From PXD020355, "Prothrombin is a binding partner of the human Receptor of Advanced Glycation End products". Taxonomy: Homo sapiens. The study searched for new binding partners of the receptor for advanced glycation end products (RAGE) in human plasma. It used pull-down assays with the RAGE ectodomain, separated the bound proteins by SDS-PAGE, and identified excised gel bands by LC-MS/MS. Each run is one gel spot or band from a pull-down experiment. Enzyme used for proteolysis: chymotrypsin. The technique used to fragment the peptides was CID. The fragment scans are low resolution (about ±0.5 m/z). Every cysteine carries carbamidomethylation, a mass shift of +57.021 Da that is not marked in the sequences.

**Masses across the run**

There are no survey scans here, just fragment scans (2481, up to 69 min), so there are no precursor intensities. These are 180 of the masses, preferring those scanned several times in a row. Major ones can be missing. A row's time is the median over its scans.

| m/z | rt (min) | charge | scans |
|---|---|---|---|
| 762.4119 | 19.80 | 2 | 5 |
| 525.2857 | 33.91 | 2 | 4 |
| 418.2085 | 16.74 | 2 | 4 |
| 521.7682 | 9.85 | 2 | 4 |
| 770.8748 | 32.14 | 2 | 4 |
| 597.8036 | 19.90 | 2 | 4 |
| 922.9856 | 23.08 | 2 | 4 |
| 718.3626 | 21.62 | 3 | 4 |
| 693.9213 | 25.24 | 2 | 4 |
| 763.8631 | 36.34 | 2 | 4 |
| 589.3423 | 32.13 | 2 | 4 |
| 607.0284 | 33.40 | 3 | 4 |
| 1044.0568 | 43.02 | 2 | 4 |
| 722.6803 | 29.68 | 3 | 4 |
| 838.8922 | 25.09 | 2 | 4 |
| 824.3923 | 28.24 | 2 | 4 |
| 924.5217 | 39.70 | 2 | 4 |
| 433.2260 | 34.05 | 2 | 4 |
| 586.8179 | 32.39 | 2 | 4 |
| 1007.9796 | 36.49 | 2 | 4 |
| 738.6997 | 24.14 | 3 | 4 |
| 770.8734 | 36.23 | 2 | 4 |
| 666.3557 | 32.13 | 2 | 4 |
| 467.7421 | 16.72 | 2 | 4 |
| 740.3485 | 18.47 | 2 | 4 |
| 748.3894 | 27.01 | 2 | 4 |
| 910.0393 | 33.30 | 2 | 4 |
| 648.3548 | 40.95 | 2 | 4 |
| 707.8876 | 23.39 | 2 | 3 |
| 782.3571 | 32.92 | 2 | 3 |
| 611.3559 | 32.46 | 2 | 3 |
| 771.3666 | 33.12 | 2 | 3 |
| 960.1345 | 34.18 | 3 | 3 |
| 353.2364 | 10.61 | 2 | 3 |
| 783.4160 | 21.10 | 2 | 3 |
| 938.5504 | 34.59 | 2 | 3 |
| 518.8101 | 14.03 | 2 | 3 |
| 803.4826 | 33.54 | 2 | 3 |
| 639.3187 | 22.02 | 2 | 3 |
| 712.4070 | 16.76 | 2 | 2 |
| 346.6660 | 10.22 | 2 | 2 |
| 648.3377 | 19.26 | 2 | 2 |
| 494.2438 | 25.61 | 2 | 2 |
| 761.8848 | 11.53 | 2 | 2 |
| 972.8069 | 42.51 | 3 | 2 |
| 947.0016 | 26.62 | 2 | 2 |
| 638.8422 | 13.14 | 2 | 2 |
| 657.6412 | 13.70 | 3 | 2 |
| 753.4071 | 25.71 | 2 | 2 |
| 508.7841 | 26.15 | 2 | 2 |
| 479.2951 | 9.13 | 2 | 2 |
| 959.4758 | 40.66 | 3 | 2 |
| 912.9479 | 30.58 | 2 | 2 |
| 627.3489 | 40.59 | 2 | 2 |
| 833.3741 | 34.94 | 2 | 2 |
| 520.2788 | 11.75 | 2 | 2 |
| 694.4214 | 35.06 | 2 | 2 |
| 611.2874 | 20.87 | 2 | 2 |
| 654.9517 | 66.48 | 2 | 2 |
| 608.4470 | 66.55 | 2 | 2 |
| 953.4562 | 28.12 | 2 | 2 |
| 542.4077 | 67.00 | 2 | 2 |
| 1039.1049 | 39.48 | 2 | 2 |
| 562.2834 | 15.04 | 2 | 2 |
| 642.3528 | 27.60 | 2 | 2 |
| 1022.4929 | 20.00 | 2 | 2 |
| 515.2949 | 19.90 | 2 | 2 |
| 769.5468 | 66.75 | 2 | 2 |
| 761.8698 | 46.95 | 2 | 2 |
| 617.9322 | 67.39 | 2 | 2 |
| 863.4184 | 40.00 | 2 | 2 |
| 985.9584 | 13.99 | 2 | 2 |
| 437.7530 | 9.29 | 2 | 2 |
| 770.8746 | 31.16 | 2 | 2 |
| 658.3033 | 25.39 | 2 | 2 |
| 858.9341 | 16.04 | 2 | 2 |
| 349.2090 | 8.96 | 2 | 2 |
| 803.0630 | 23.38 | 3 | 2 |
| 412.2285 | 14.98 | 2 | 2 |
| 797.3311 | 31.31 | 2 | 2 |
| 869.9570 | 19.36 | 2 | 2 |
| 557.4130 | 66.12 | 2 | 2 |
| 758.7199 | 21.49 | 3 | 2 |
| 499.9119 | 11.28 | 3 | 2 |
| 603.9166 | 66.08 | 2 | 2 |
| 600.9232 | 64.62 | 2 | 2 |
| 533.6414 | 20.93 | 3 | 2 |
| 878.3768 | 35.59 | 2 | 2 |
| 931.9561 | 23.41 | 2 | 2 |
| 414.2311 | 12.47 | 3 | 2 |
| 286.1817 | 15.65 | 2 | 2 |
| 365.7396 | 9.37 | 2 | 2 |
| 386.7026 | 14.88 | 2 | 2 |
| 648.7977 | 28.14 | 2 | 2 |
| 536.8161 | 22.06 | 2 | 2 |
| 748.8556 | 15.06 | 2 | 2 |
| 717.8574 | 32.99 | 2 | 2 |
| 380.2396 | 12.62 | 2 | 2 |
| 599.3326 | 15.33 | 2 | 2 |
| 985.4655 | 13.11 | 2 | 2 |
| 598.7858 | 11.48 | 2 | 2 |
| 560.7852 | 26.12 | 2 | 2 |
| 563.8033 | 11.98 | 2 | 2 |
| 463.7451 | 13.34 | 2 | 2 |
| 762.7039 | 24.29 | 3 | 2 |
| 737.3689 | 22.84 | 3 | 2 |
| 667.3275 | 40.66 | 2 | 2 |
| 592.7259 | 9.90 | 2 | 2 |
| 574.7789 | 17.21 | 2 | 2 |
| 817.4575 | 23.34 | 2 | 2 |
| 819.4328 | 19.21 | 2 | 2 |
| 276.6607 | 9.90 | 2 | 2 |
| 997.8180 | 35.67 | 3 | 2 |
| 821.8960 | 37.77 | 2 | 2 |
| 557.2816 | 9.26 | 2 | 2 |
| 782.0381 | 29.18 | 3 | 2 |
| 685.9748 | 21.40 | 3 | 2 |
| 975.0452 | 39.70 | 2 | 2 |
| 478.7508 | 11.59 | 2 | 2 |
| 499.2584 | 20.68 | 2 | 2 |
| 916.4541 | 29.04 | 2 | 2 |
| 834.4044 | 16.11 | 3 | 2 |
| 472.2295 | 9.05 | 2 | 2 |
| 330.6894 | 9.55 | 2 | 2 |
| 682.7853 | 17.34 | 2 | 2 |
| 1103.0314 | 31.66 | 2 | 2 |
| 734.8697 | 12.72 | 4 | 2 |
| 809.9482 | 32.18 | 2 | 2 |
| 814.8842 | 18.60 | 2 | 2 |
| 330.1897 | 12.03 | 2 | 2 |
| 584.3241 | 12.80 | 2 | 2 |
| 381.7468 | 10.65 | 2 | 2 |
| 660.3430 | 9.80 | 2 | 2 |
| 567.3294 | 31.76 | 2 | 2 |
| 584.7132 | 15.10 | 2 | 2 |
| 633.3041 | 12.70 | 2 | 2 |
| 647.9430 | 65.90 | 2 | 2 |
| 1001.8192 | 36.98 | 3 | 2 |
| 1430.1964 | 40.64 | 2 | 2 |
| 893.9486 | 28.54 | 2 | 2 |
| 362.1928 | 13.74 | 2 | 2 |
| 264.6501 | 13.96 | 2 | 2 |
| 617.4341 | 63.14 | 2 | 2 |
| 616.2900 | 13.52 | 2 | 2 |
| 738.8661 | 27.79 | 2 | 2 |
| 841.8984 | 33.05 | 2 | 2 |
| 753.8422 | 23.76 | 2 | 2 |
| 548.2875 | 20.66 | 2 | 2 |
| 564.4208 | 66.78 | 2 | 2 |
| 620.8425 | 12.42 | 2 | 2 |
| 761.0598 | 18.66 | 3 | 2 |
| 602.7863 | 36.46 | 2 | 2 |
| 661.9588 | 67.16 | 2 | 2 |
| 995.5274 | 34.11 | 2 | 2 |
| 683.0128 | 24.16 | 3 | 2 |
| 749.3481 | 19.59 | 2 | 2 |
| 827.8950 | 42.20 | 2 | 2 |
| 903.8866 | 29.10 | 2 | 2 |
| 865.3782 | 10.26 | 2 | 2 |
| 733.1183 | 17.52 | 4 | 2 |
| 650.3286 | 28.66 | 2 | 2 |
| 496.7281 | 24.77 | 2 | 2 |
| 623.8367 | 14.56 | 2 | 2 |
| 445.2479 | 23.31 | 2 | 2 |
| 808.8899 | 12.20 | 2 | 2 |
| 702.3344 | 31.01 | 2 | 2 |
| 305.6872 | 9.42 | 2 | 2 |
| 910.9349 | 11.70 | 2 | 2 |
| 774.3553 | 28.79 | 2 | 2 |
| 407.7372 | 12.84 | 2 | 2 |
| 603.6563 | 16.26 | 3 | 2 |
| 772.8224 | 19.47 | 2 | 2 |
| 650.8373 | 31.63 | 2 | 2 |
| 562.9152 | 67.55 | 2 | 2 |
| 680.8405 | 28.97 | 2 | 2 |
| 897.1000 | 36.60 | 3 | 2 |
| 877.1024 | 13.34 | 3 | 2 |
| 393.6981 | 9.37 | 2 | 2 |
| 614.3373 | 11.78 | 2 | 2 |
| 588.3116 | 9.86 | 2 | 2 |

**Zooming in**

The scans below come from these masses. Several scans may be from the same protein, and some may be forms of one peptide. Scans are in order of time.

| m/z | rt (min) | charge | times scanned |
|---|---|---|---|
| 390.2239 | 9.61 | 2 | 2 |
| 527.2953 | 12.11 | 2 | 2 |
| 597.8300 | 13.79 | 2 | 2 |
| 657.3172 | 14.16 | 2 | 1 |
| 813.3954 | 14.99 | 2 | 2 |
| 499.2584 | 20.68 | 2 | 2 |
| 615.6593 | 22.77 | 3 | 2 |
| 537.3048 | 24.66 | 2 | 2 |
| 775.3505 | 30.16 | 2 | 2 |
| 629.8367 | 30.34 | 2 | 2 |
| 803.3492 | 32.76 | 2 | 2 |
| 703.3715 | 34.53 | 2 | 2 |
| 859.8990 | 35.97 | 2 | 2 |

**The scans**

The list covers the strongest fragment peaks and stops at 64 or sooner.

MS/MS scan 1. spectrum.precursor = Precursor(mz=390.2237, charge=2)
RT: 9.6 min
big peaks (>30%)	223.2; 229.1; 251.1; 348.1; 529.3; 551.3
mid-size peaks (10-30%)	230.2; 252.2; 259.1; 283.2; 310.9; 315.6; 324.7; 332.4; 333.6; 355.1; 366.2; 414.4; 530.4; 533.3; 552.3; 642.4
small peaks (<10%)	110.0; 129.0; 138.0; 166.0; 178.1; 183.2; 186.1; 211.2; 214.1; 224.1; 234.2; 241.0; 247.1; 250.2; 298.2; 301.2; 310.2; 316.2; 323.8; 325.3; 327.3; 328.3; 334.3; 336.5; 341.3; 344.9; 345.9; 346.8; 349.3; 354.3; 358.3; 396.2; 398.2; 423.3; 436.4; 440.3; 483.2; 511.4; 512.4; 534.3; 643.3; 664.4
Ions assigned:
y2: 229.1
y4: 414.4
y5: 529.3
y6: 642.4
b2: 251.1
b3: 366.2
b4: 423.3
b5: 551.3
b6²⁺: 324.7
y2-H2O: 211.2
y4-H2O: 396.2
y5-H2O: 511.4
b3-H2O: 348.1
b5-H2O: 533.3
a2: 223.2
y5 iso1: 530.4
b5 iso1: 552.3
y6 iso1: 643.3
Peptide matches: {"HLDGKPL": "99%"}
From: Advanced glycosylation end product-specific receptor (AGER, Q15109)

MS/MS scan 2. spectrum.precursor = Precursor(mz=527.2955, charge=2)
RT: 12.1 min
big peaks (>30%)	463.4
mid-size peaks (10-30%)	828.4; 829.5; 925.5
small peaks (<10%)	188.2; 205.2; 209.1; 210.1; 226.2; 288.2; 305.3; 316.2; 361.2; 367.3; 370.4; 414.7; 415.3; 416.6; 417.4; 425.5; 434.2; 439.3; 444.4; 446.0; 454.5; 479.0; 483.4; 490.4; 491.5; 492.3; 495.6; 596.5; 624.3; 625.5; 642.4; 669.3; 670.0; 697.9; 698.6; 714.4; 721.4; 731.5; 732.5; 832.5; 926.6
Ions assigned:
y5: 731.5
y6: 828.4
y6²⁺: 414.7
y7: 925.5
y7²⁺: 463.4
b7²⁺: 425.5
y7-H2O²⁺: 454.5
b2-NH3: 209.1
b3-H2O: 305.3
b4-NH3: 434.2
y5 iso1: 732.5
y6 iso1: 829.5
y7 iso1: 926.6
Peptide matches: {"KPPQRLEW": "99%"}
From: Advanced glycosylation end product-specific receptor (AGER, Q15109)

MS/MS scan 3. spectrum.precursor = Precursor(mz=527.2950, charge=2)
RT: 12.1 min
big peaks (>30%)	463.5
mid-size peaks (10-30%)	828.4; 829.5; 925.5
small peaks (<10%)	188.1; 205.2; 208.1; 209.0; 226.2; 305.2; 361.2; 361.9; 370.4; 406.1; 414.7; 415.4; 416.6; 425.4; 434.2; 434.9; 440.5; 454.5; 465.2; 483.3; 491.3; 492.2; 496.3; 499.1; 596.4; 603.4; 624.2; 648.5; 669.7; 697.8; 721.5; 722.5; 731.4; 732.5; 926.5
Same precursor as scan 2 and at about the same time. Recurring here: scan 2's b7²⁺, y5, y6, y6²⁺, y7 and y7²⁺.
Ions assigned:
y5: 731.4
y6: 828.4
y6²⁺: 414.7
y7: 925.5
y7²⁺: 463.5
b2: 226.2
b7²⁺: 425.4
b3-H2O: 305.2
b4-NH3: 434.2
y5 iso1: 732.5
y6 iso1: 829.5
y7 iso1: 926.5
Peptide matches: {"KPPQRLEW": "99%"}
From: Advanced glycosylation end product-specific receptor (AGER, Q15109)

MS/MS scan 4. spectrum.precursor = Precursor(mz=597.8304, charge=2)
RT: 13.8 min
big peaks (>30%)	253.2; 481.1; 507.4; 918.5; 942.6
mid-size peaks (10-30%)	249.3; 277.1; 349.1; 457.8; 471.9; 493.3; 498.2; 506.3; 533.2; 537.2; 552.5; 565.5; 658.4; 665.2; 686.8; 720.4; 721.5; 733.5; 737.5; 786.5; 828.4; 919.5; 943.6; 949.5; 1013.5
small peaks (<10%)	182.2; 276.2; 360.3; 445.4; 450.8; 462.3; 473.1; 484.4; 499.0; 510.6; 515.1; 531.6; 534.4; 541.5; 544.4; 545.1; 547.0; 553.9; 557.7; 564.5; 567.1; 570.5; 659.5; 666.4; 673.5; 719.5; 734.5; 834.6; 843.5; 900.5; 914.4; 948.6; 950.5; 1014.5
Ions assigned:
y1: 182.2
y2: 253.2
y5: 537.2
y7: 733.5
y9: 918.5
y10²⁺: 541.5
b2: 277.1
b4: 462.3
b6: 658.4
b7: 786.5
b8: 843.5
b9: 942.6
b9²⁺: 471.9
b10: 1013.5
b10²⁺: 507.4
y9-H2O: 900.5
a2: 249.3
b6 iso1: 659.5
y7 iso1: 734.5
y9 iso1: 919.5
b9 iso1: 943.6
b10 iso1: 1014.5
Peptide matches: {"IYGKPVQGVAY": "99%"}
From: Complement C4-A (C4A, P0C0L4) (or a close relative)

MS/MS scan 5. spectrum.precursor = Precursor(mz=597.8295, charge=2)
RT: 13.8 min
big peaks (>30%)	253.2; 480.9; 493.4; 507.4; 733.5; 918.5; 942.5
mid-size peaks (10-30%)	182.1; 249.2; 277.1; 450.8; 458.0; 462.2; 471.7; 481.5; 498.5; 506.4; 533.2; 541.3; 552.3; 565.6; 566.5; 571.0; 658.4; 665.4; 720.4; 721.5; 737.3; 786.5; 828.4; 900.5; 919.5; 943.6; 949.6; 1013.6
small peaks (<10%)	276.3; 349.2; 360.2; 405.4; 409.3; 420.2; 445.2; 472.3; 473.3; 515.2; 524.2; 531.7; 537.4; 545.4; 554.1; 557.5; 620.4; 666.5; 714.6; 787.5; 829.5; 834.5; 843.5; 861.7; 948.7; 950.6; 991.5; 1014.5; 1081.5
The same precursor as scan 4 and at about the same time. The peaks in common include scan 4's b9, b10, b10²⁺, y1, y2, y5, y7 and y9.
Ions assigned:
y1: 182.1
y2: 253.2
y4: 409.3
y5: 537.4
y7: 733.5
y9: 918.5
y10: 1081.5
b2: 277.1
b4: 462.2
b6: 658.4
b7: 786.5
b8: 843.5
b9: 942.5
b10: 1013.6
b10²⁺: 507.4
y9-H2O: 900.5
b4-NH3: 445.2
a2: 249.2
b5-H2O or y10²⁺: 541.3
b7 iso1: 787.5
y9 iso1: 919.5
b9 iso1: 943.6
b10 iso1: 1014.5
Peptide matches: {"IYGKPVQGVAY": "99%"}
From: Complement C4-A (C4A, P0C0L4) (or a close relative)

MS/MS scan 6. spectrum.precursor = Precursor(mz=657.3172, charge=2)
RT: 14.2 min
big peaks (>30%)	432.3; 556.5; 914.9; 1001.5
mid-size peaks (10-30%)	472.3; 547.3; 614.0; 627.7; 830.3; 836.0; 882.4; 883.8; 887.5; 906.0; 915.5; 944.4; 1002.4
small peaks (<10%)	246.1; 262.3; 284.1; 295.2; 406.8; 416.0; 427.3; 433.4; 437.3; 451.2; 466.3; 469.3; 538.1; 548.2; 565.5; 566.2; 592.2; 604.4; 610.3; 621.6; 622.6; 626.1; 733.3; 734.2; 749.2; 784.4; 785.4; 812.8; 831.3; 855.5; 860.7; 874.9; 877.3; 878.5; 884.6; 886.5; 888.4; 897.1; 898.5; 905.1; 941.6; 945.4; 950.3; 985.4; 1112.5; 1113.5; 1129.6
Ions assigned:
y2: 246.1
y4: 432.3
y5: 547.3
y7: 830.3
y8: 887.5
y9: 944.4
y10: 1001.5
y11: 1129.6
y11²⁺: 565.5
y12²⁺: 614.0
b5: 427.3
b9: 882.4
y11-NH3: 1112.5
y11-H2O²⁺: 556.5
b3-H2O: 295.2
b6-H2O: 466.3
y4 iso1: 433.4
y5 iso1: 548.2
y7 iso1: 831.3
y8 iso1: 888.4
y9 iso1: 945.4
y10 iso1: 1002.4
y11-NH3 iso1: 1113.5
Peptide matches: {"SPQGGGPWDSVAR": "99%"}
From: Advanced glycosylation end product-specific receptor (AGER, Q15109)

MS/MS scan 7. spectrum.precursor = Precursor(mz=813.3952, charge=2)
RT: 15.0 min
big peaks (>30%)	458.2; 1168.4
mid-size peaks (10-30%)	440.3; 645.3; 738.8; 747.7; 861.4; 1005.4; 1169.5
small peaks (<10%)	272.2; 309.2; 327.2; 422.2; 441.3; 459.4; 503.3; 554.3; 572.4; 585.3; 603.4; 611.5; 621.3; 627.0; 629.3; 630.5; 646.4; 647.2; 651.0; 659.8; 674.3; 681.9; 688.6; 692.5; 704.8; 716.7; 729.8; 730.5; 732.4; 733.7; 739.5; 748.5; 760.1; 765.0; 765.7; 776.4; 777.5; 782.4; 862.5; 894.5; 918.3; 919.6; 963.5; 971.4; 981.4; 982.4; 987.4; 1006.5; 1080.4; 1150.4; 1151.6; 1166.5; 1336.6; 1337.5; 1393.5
Ions assigned:
y5: 458.2
y6: 621.3
y9: 894.5
y10: 981.4
y11: 1080.4
b6: 645.3
b7: 732.4
b8: 861.4
b9: 918.3
b10: 1005.4
b11: 1168.4
b13: 1336.6
b14: 1393.5
y5-H2O: 440.3
y10-H2O: 963.5
b10-H2O: 987.4
b11-H2O: 1150.4
b15-H2O²⁺: 738.8
y5-H2O iso1: 441.3
y5 iso1: 459.4
b6 iso1: 646.4
b8 iso1: 862.5
y10 iso1: 982.4
b10 iso1: 1006.5
b11 iso1: 1169.5
b13 iso1: 1337.5
Peptide matches: {"KVGTCVSEGSYPAGTL": "99%"}
From: Advanced glycosylation end product-specific receptor (AGER, Q15109)

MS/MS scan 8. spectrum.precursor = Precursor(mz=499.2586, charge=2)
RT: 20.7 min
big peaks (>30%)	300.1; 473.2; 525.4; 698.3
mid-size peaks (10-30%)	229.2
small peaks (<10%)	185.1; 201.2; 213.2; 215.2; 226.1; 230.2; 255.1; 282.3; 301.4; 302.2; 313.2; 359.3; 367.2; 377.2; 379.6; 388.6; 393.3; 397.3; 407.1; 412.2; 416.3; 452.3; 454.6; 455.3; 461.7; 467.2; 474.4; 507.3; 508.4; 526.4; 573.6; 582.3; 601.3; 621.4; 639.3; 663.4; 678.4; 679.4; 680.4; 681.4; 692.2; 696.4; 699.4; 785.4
Ions assigned:
y2: 302.2
y3: 359.3
y4: 416.3
y5: 473.2
y7: 698.3
y8: 785.4
b2: 213.2
b3: 300.1
b4: 397.3
b5: 525.4
b6: 582.3
b7: 639.3
b8: 696.4
y5-H2O: 455.3
y7-H2O: 680.4
y7-NH3: 681.4
b5-H2O: 507.3
a2: 185.1
y5 iso1: 474.4
b5-H2O iso1: 508.4
b5 iso1: 526.4
y7 iso1: 699.4
Peptide matches: {"VLSPQGGGPW": "99%"}
From: Advanced glycosylation end product-specific receptor (AGER, Q15109)

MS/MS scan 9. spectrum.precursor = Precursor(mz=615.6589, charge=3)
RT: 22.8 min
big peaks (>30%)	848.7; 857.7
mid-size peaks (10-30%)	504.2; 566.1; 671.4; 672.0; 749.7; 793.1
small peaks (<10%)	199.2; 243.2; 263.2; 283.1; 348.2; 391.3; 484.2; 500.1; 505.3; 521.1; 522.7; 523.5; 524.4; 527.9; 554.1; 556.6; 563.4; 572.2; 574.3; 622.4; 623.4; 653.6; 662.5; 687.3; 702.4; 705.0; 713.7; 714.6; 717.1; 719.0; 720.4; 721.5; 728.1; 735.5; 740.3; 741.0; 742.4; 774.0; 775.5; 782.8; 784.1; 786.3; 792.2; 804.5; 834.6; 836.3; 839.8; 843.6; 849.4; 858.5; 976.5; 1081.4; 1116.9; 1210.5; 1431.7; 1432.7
Ions assigned:
y13²⁺: 671.4
y14²⁺: 728.1
y15²⁺: 792.2
b2: 263.2
b3: 391.3
b4: 504.2
b14²⁺: 749.7
b15²⁺: 793.1
b16²⁺: 857.7
y2-H2O: 243.2
b15-H2O²⁺: 784.1
b16-H2O²⁺: 848.7
b4 iso1: 505.3
Peptide matches: {"VYQIPGKPEIVDSASEL": "99%"}
From: Advanced glycosylation end product-specific receptor (AGER, Q15109)

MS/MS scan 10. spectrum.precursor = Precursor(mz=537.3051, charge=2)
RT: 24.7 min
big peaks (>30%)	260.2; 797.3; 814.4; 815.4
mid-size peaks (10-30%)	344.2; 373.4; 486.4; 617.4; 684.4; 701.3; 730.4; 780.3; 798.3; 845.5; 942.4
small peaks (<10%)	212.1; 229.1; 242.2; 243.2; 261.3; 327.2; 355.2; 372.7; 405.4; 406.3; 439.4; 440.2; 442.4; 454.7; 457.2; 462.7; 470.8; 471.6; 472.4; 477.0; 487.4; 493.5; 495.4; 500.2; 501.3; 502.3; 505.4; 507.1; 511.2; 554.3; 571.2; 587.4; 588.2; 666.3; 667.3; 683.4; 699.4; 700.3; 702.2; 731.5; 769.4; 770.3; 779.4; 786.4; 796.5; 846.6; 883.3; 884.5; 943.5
Ions assigned:
y2: 260.2
y3: 373.4
y4: 486.4
y5: 617.4
y6: 730.4
y7: 845.5
b2: 229.1
b3: 344.2
b4: 457.2
b5: 588.2
b6: 701.3
b7: 814.4
b8: 942.4
y2-H2O: 242.2
y2-NH3: 243.2
b2-NH3: 212.1
b5-NH3: 571.2
b6-NH3: 684.4
b7-H2O: 796.5
b7-NH3: 797.3
a7: 786.4
y4 iso1: 487.4
b6 iso1: 702.2
y6 iso1: 731.5
b7-NH3 iso1: 798.3
b7 iso1: 815.4
y7 iso1: 846.6
b8 iso1: 943.5
Peptide matches: {"NNDIMLIKL": "99%"}
From: Serine protease 1 (PRSS1, P00760, Bos taurus) (or a close relative), a common contaminant

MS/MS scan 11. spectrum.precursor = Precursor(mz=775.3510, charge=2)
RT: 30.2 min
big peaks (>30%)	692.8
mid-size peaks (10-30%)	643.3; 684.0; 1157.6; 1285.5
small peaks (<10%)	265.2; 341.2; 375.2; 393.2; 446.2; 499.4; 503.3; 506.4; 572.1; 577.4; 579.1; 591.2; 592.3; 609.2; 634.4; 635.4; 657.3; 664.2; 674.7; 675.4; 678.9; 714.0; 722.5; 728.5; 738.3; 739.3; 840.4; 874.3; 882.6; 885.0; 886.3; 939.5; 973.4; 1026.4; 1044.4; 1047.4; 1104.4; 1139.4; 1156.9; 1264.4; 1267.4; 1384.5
Ions assigned:
y2: 265.2
y3: 393.2
y4: 506.4
y5: 577.4
y11: 1047.4
y12: 1104.4
b4: 446.2
b5: 503.3
b10: 886.3
b11: 973.4
b12: 1044.4
b13: 1157.6
b14: 1285.5
y3-H2O: 375.2
b12-H2O: 1026.4
b13-H2O: 1139.4
b14-H2O: 1267.4
Peptide matches: {"DLGCGPGGGDSALQVF": "99%"}
From: Complement C4-A (C4A, P0C0L4) (or a close relative)

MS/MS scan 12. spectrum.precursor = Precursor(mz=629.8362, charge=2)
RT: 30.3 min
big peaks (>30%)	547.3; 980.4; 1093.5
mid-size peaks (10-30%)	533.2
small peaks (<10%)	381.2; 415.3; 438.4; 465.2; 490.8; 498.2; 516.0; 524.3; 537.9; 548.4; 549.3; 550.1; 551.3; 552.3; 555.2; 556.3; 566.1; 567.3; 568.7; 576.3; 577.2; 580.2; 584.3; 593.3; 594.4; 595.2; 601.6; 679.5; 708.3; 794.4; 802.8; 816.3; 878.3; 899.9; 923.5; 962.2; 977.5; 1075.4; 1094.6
Ions assigned:
y5: 580.2
y6: 708.3
y8: 878.3
y9: 977.5
b6: 551.3
b7: 679.5
b9: 923.5
b10: 980.4
b11: 1093.5
b6-H2O: 533.2
b11-H2O: 1075.4
b6 iso1: 552.3
b11 iso1: 1094.6
Peptide matches: {"LPAVGIQDEGIF": "99%"}
From: Advanced glycosylation end product-specific receptor (AGER, Q15109)

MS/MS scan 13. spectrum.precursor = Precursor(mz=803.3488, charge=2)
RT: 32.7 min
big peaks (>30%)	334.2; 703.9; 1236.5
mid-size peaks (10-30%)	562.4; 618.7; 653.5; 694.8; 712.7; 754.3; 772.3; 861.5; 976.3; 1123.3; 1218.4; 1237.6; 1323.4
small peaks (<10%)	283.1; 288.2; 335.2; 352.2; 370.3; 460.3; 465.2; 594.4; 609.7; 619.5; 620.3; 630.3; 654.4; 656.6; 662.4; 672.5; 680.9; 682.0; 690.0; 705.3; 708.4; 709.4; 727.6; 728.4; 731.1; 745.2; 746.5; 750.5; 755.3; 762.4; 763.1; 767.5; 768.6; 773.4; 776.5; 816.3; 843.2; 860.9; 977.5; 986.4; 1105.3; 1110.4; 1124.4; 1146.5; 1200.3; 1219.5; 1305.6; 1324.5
Ions assigned:
y2: 283.1
y3: 370.3
y5: 630.3
y6: 745.2
y7: 816.3
y9: 986.4
y10: 1146.5
b9: 976.3
b10: 1123.3
b11: 1236.5
b12: 1323.4
y3-H2O: 352.2
y4-H2O: 465.2
b7-H2O: 772.3
b8-H2O: 843.2
b10-H2O: 1105.3
b11-H2O: 1218.4
b12-H2O: 1305.6
b7-H2O iso1: 773.4
b9 iso1: 977.5
b10 iso1: 1124.4
b11-H2O iso1: 1219.5
b11 iso1: 1237.6
b12 iso1: 1324.5
Peptide matches: {"CPTTCGIADFLSTY": "99%"}
From: Fibrinogen gamma chain (FGG, P02679)

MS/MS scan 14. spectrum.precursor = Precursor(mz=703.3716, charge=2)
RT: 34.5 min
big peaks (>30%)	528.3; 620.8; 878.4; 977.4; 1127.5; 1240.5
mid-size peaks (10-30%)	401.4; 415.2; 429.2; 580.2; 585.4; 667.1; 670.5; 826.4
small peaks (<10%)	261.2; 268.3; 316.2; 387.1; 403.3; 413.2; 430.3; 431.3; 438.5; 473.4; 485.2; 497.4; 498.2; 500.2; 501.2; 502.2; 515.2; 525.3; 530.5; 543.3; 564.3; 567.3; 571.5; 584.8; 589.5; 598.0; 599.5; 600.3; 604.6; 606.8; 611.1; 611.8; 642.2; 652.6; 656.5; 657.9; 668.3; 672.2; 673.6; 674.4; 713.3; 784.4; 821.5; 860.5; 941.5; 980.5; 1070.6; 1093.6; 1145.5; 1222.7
Relative to scan 12, the neutral mass is about 147.07 Da heavier. The peaks in common include scan 12's y5, y8 and y9. Shifted by that mass: scan 12's b7 to 826.4 (b8 here), b9 to 1070.6 (b10 here), b10 to 1127.5 (b11 here), b11 to 1240.5 (b12 here).
Ions assigned:
y5: 580.2
y7: 821.5
y8: 878.4
y9: 977.4
y11: 1145.5
b4: 429.2
b5: 528.3
b6: 585.4
b8: 826.4
b9: 941.5
b10: 1070.6
b11: 1127.5
b12: 1240.5
b6-H2O: 567.3
b12-H2O: 1222.7
a5: 500.2
b4 iso1: 430.3
Peptide matches: {"FLPAVGIQDEGIF": "99%"}
From: Advanced glycosylation end product-specific receptor (AGER, Q15109)

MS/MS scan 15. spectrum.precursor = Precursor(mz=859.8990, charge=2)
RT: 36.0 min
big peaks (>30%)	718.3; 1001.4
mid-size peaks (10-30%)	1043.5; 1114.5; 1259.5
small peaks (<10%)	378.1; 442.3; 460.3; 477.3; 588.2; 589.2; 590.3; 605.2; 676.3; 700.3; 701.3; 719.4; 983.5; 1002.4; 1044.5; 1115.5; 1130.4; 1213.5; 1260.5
Ions assigned:
y4: 460.3
y5: 589.2
y6: 676.3
y9: 1001.4
y10: 1114.5
b5: 605.2
b6: 718.3
b9: 1043.5
b10: 1130.4
b11: 1259.5
y9-H2O: 983.5
b5-NH3: 588.2
b6-H2O: 700.3
b6 iso1: 719.4
y9 iso1: 1002.4
b9 iso1: 1044.5
y10 iso1: 1115.5
b11 iso1: 1260.5
Peptide matches: {"QDDFVIPDISEPGTW": "90%"}
From: Complement C4-A (C4A, P0C0L4) (or a close relative)

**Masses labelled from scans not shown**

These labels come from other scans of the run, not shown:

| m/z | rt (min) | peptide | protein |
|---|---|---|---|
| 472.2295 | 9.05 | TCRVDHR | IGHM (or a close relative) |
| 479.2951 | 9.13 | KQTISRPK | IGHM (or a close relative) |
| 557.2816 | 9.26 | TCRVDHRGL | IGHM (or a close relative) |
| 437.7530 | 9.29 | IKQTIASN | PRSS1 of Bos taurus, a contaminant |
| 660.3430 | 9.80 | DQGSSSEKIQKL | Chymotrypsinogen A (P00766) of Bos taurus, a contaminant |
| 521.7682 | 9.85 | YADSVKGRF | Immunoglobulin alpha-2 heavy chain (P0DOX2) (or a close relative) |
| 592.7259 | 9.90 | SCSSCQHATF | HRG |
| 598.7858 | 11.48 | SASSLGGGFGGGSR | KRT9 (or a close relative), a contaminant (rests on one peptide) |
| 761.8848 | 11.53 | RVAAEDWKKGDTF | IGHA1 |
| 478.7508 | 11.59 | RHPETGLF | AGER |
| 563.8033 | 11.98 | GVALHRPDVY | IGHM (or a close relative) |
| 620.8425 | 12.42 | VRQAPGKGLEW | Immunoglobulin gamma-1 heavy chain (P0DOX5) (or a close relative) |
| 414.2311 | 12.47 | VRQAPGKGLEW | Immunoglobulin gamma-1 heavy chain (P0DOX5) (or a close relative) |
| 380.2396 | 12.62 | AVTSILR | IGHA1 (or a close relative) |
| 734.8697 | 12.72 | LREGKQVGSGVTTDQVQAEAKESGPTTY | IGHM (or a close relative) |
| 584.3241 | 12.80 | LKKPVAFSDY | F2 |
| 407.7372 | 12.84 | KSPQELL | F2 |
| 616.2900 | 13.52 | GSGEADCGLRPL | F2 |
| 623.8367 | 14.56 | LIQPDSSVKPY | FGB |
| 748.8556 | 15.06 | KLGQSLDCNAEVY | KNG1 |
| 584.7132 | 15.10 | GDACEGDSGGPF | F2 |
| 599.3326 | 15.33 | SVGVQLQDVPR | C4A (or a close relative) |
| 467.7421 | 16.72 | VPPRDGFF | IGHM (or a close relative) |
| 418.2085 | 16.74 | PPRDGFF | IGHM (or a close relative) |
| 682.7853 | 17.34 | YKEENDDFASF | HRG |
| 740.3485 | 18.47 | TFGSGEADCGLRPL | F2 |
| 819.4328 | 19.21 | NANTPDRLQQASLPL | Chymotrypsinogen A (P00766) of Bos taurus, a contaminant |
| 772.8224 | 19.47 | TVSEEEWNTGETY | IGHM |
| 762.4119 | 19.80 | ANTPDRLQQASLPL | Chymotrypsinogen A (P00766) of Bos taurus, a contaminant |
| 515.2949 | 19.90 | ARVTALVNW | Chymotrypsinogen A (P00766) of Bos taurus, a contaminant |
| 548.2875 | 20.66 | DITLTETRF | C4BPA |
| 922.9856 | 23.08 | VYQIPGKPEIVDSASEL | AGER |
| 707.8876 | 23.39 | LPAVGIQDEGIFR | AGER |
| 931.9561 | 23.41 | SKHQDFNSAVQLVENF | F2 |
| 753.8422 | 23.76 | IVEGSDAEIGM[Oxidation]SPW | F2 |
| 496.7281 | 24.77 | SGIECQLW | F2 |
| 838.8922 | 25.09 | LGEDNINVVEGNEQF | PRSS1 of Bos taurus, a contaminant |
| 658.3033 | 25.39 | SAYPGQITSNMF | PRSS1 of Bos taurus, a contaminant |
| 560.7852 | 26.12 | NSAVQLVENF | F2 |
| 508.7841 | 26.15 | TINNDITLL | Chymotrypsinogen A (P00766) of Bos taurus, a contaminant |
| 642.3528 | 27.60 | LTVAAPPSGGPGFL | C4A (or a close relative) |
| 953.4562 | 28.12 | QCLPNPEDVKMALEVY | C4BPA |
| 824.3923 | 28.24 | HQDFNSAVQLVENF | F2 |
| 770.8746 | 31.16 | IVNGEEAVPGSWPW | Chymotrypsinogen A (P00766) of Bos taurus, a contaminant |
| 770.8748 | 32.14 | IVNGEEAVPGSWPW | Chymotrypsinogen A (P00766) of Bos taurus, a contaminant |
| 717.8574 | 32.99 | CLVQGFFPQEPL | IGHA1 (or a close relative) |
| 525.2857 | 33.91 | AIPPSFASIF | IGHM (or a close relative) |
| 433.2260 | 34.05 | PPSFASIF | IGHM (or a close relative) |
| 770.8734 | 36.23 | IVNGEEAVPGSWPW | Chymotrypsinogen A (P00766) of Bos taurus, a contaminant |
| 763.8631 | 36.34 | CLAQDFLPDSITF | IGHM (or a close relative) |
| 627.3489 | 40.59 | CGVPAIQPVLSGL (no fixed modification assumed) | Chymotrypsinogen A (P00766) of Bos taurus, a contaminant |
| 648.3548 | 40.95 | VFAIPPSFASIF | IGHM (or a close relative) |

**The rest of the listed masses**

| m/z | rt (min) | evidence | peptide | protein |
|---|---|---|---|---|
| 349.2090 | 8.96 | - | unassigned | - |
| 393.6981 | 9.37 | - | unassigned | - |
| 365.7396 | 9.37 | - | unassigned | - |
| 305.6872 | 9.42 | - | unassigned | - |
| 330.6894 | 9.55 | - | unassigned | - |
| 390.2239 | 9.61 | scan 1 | HLDGKPL | AGER |
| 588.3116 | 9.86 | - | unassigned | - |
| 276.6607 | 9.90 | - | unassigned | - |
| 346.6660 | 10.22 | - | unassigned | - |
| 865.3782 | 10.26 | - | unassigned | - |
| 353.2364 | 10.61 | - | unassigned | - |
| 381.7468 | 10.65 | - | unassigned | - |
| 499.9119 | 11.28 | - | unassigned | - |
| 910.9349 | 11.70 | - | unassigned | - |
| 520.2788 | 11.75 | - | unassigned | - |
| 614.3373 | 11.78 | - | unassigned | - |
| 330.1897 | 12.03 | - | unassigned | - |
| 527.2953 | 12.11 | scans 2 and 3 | KPPQRLEW | AGER |
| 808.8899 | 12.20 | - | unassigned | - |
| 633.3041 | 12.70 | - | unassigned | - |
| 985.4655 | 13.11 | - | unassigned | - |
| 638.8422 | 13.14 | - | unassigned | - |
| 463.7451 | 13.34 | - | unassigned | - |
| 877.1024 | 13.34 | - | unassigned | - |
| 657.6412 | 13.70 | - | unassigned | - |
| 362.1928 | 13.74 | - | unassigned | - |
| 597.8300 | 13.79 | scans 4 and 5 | IYGKPVQGVAY | C4A (or a close relative) |
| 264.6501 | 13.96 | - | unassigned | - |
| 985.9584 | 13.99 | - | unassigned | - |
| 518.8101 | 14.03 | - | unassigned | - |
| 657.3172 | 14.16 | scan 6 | SPQGGGPWDSVAR | AGER |
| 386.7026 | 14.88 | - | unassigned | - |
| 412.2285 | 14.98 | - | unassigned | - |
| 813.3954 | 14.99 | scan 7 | KVGTCVSEGSYPAGTL | AGER |
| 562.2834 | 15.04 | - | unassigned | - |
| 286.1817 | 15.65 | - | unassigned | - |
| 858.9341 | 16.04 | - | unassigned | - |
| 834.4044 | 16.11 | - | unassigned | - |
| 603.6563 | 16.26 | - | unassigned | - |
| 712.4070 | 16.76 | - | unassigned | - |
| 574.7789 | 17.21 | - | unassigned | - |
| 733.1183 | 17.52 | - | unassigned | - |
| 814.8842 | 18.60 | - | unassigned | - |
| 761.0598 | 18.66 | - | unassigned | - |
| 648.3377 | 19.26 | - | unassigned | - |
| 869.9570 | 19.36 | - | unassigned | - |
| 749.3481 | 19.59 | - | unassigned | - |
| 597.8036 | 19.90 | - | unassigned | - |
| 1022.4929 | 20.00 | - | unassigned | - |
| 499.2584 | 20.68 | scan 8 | VLSPQGGGPW | AGER |
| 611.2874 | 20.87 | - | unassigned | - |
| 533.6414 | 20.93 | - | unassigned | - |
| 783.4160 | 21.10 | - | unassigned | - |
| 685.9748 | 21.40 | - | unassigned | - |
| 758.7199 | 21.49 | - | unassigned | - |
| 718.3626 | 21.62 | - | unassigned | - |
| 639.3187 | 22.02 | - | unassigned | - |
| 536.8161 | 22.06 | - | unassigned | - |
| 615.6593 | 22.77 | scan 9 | VYQIPGKPEIVDSASEL | AGER |
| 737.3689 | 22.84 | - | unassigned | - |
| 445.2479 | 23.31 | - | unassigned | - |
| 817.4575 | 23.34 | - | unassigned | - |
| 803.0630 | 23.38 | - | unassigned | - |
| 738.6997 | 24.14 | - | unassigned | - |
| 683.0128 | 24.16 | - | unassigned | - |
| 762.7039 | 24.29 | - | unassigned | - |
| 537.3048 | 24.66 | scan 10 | NNDIMLIKL | PRSS1 of Bos taurus (or a close relative), a contaminant |
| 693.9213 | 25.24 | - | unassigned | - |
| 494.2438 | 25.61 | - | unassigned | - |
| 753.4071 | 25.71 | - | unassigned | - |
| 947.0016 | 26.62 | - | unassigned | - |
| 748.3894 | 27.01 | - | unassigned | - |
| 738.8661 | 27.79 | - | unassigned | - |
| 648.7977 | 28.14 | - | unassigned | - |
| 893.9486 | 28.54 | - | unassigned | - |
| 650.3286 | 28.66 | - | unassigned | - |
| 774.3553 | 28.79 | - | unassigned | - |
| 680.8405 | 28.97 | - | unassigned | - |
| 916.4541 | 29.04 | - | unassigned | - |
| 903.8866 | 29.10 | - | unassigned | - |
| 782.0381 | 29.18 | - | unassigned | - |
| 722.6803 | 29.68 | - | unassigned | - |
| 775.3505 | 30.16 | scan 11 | DLGCGPGGGDSALQVF | C4A (or a close relative) |
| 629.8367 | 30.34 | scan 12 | LPAVGIQDEGIF | AGER |
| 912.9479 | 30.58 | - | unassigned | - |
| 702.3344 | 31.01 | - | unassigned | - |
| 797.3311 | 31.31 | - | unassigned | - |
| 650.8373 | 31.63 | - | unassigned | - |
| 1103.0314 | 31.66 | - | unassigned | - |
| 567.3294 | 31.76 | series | probably an ethoxylated polymer, one of a series with steps of C2H4O | - |
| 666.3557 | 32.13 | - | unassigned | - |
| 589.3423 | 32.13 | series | probably an ethoxylated polymer, one of a series with steps of C2H4O | - |
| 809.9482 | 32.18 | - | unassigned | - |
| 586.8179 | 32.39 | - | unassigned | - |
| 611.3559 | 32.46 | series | probably an ethoxylated polymer, one of a series with steps of C2H4O | - |
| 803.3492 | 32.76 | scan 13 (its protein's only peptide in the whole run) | CPTTCGIADFLSTY | FGG (rests on one peptide) |
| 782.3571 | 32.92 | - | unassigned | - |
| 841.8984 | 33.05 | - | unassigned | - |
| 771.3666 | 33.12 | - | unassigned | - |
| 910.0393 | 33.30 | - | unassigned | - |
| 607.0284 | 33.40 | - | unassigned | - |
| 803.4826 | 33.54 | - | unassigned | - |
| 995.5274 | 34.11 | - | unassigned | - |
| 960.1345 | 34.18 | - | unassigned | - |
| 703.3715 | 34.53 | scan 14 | FLPAVGIQDEGIF | AGER |
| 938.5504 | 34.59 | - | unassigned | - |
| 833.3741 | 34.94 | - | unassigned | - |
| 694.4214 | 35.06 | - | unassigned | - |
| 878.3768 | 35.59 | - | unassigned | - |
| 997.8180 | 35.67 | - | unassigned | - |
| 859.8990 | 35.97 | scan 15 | QDDFVIPDISEPGTW | C4A (or a close relative) |
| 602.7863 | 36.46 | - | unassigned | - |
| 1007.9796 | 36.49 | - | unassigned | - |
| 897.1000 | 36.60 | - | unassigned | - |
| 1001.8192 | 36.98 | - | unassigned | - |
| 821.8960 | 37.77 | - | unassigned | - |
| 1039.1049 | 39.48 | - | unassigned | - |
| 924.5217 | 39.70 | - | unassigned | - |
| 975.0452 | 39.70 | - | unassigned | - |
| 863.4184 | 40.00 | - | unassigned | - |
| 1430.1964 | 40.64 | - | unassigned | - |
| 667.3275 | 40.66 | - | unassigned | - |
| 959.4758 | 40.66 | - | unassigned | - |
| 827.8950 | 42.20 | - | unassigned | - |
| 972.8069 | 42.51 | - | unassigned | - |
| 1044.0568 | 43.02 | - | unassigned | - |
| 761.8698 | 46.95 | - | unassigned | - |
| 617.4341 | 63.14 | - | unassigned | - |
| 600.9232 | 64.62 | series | probably an ethoxylated polymer, one of a series with steps of C2H4O | - |
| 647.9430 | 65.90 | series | probably an ethoxylated polymer, one of a series with steps of C2H4O | - |
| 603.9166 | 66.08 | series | probably an ethoxylated polymer, one of a series with steps of C2H4O | - |
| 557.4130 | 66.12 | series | probably an ethoxylated polymer, one of a series with steps of C2H4O | - |
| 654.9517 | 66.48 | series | probably an ethoxylated polymer, one of a series with steps of C2H4O | - |
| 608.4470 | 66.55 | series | probably an ethoxylated polymer, one of a series with steps of C2H4O | - |
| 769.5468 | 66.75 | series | probably an ethoxylated polymer, one of a series with steps of C2H4O | - |
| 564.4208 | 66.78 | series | probably an ethoxylated polymer, one of a series with steps of C2H4O | - |
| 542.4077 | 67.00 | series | probably an ethoxylated polymer, one of a series with steps of C2H4O | - |
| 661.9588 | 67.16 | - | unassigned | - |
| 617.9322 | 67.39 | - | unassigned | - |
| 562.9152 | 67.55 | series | probably an ethoxylated polymer, one of a series with steps of C2H4O | - |

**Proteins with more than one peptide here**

- Scans 1, 2, 3, 6, 7, 8, 9, 12 and 14: 8 peptides of Advanced glycosylation end product-specific receptor (AGER, Q15109). These scans cover residues 44-51, 63-77, 85-97, 117-133, 140-155 and 158-164 of its 404 residues.
- Scans 4, 5, 11 and 15: 3 peptides of Complement C4-A (C4A, P0C0L4). These scans cover residues 199-213, 271-281 and 632-647 of its 1744 residues. Each could also come from a close relative.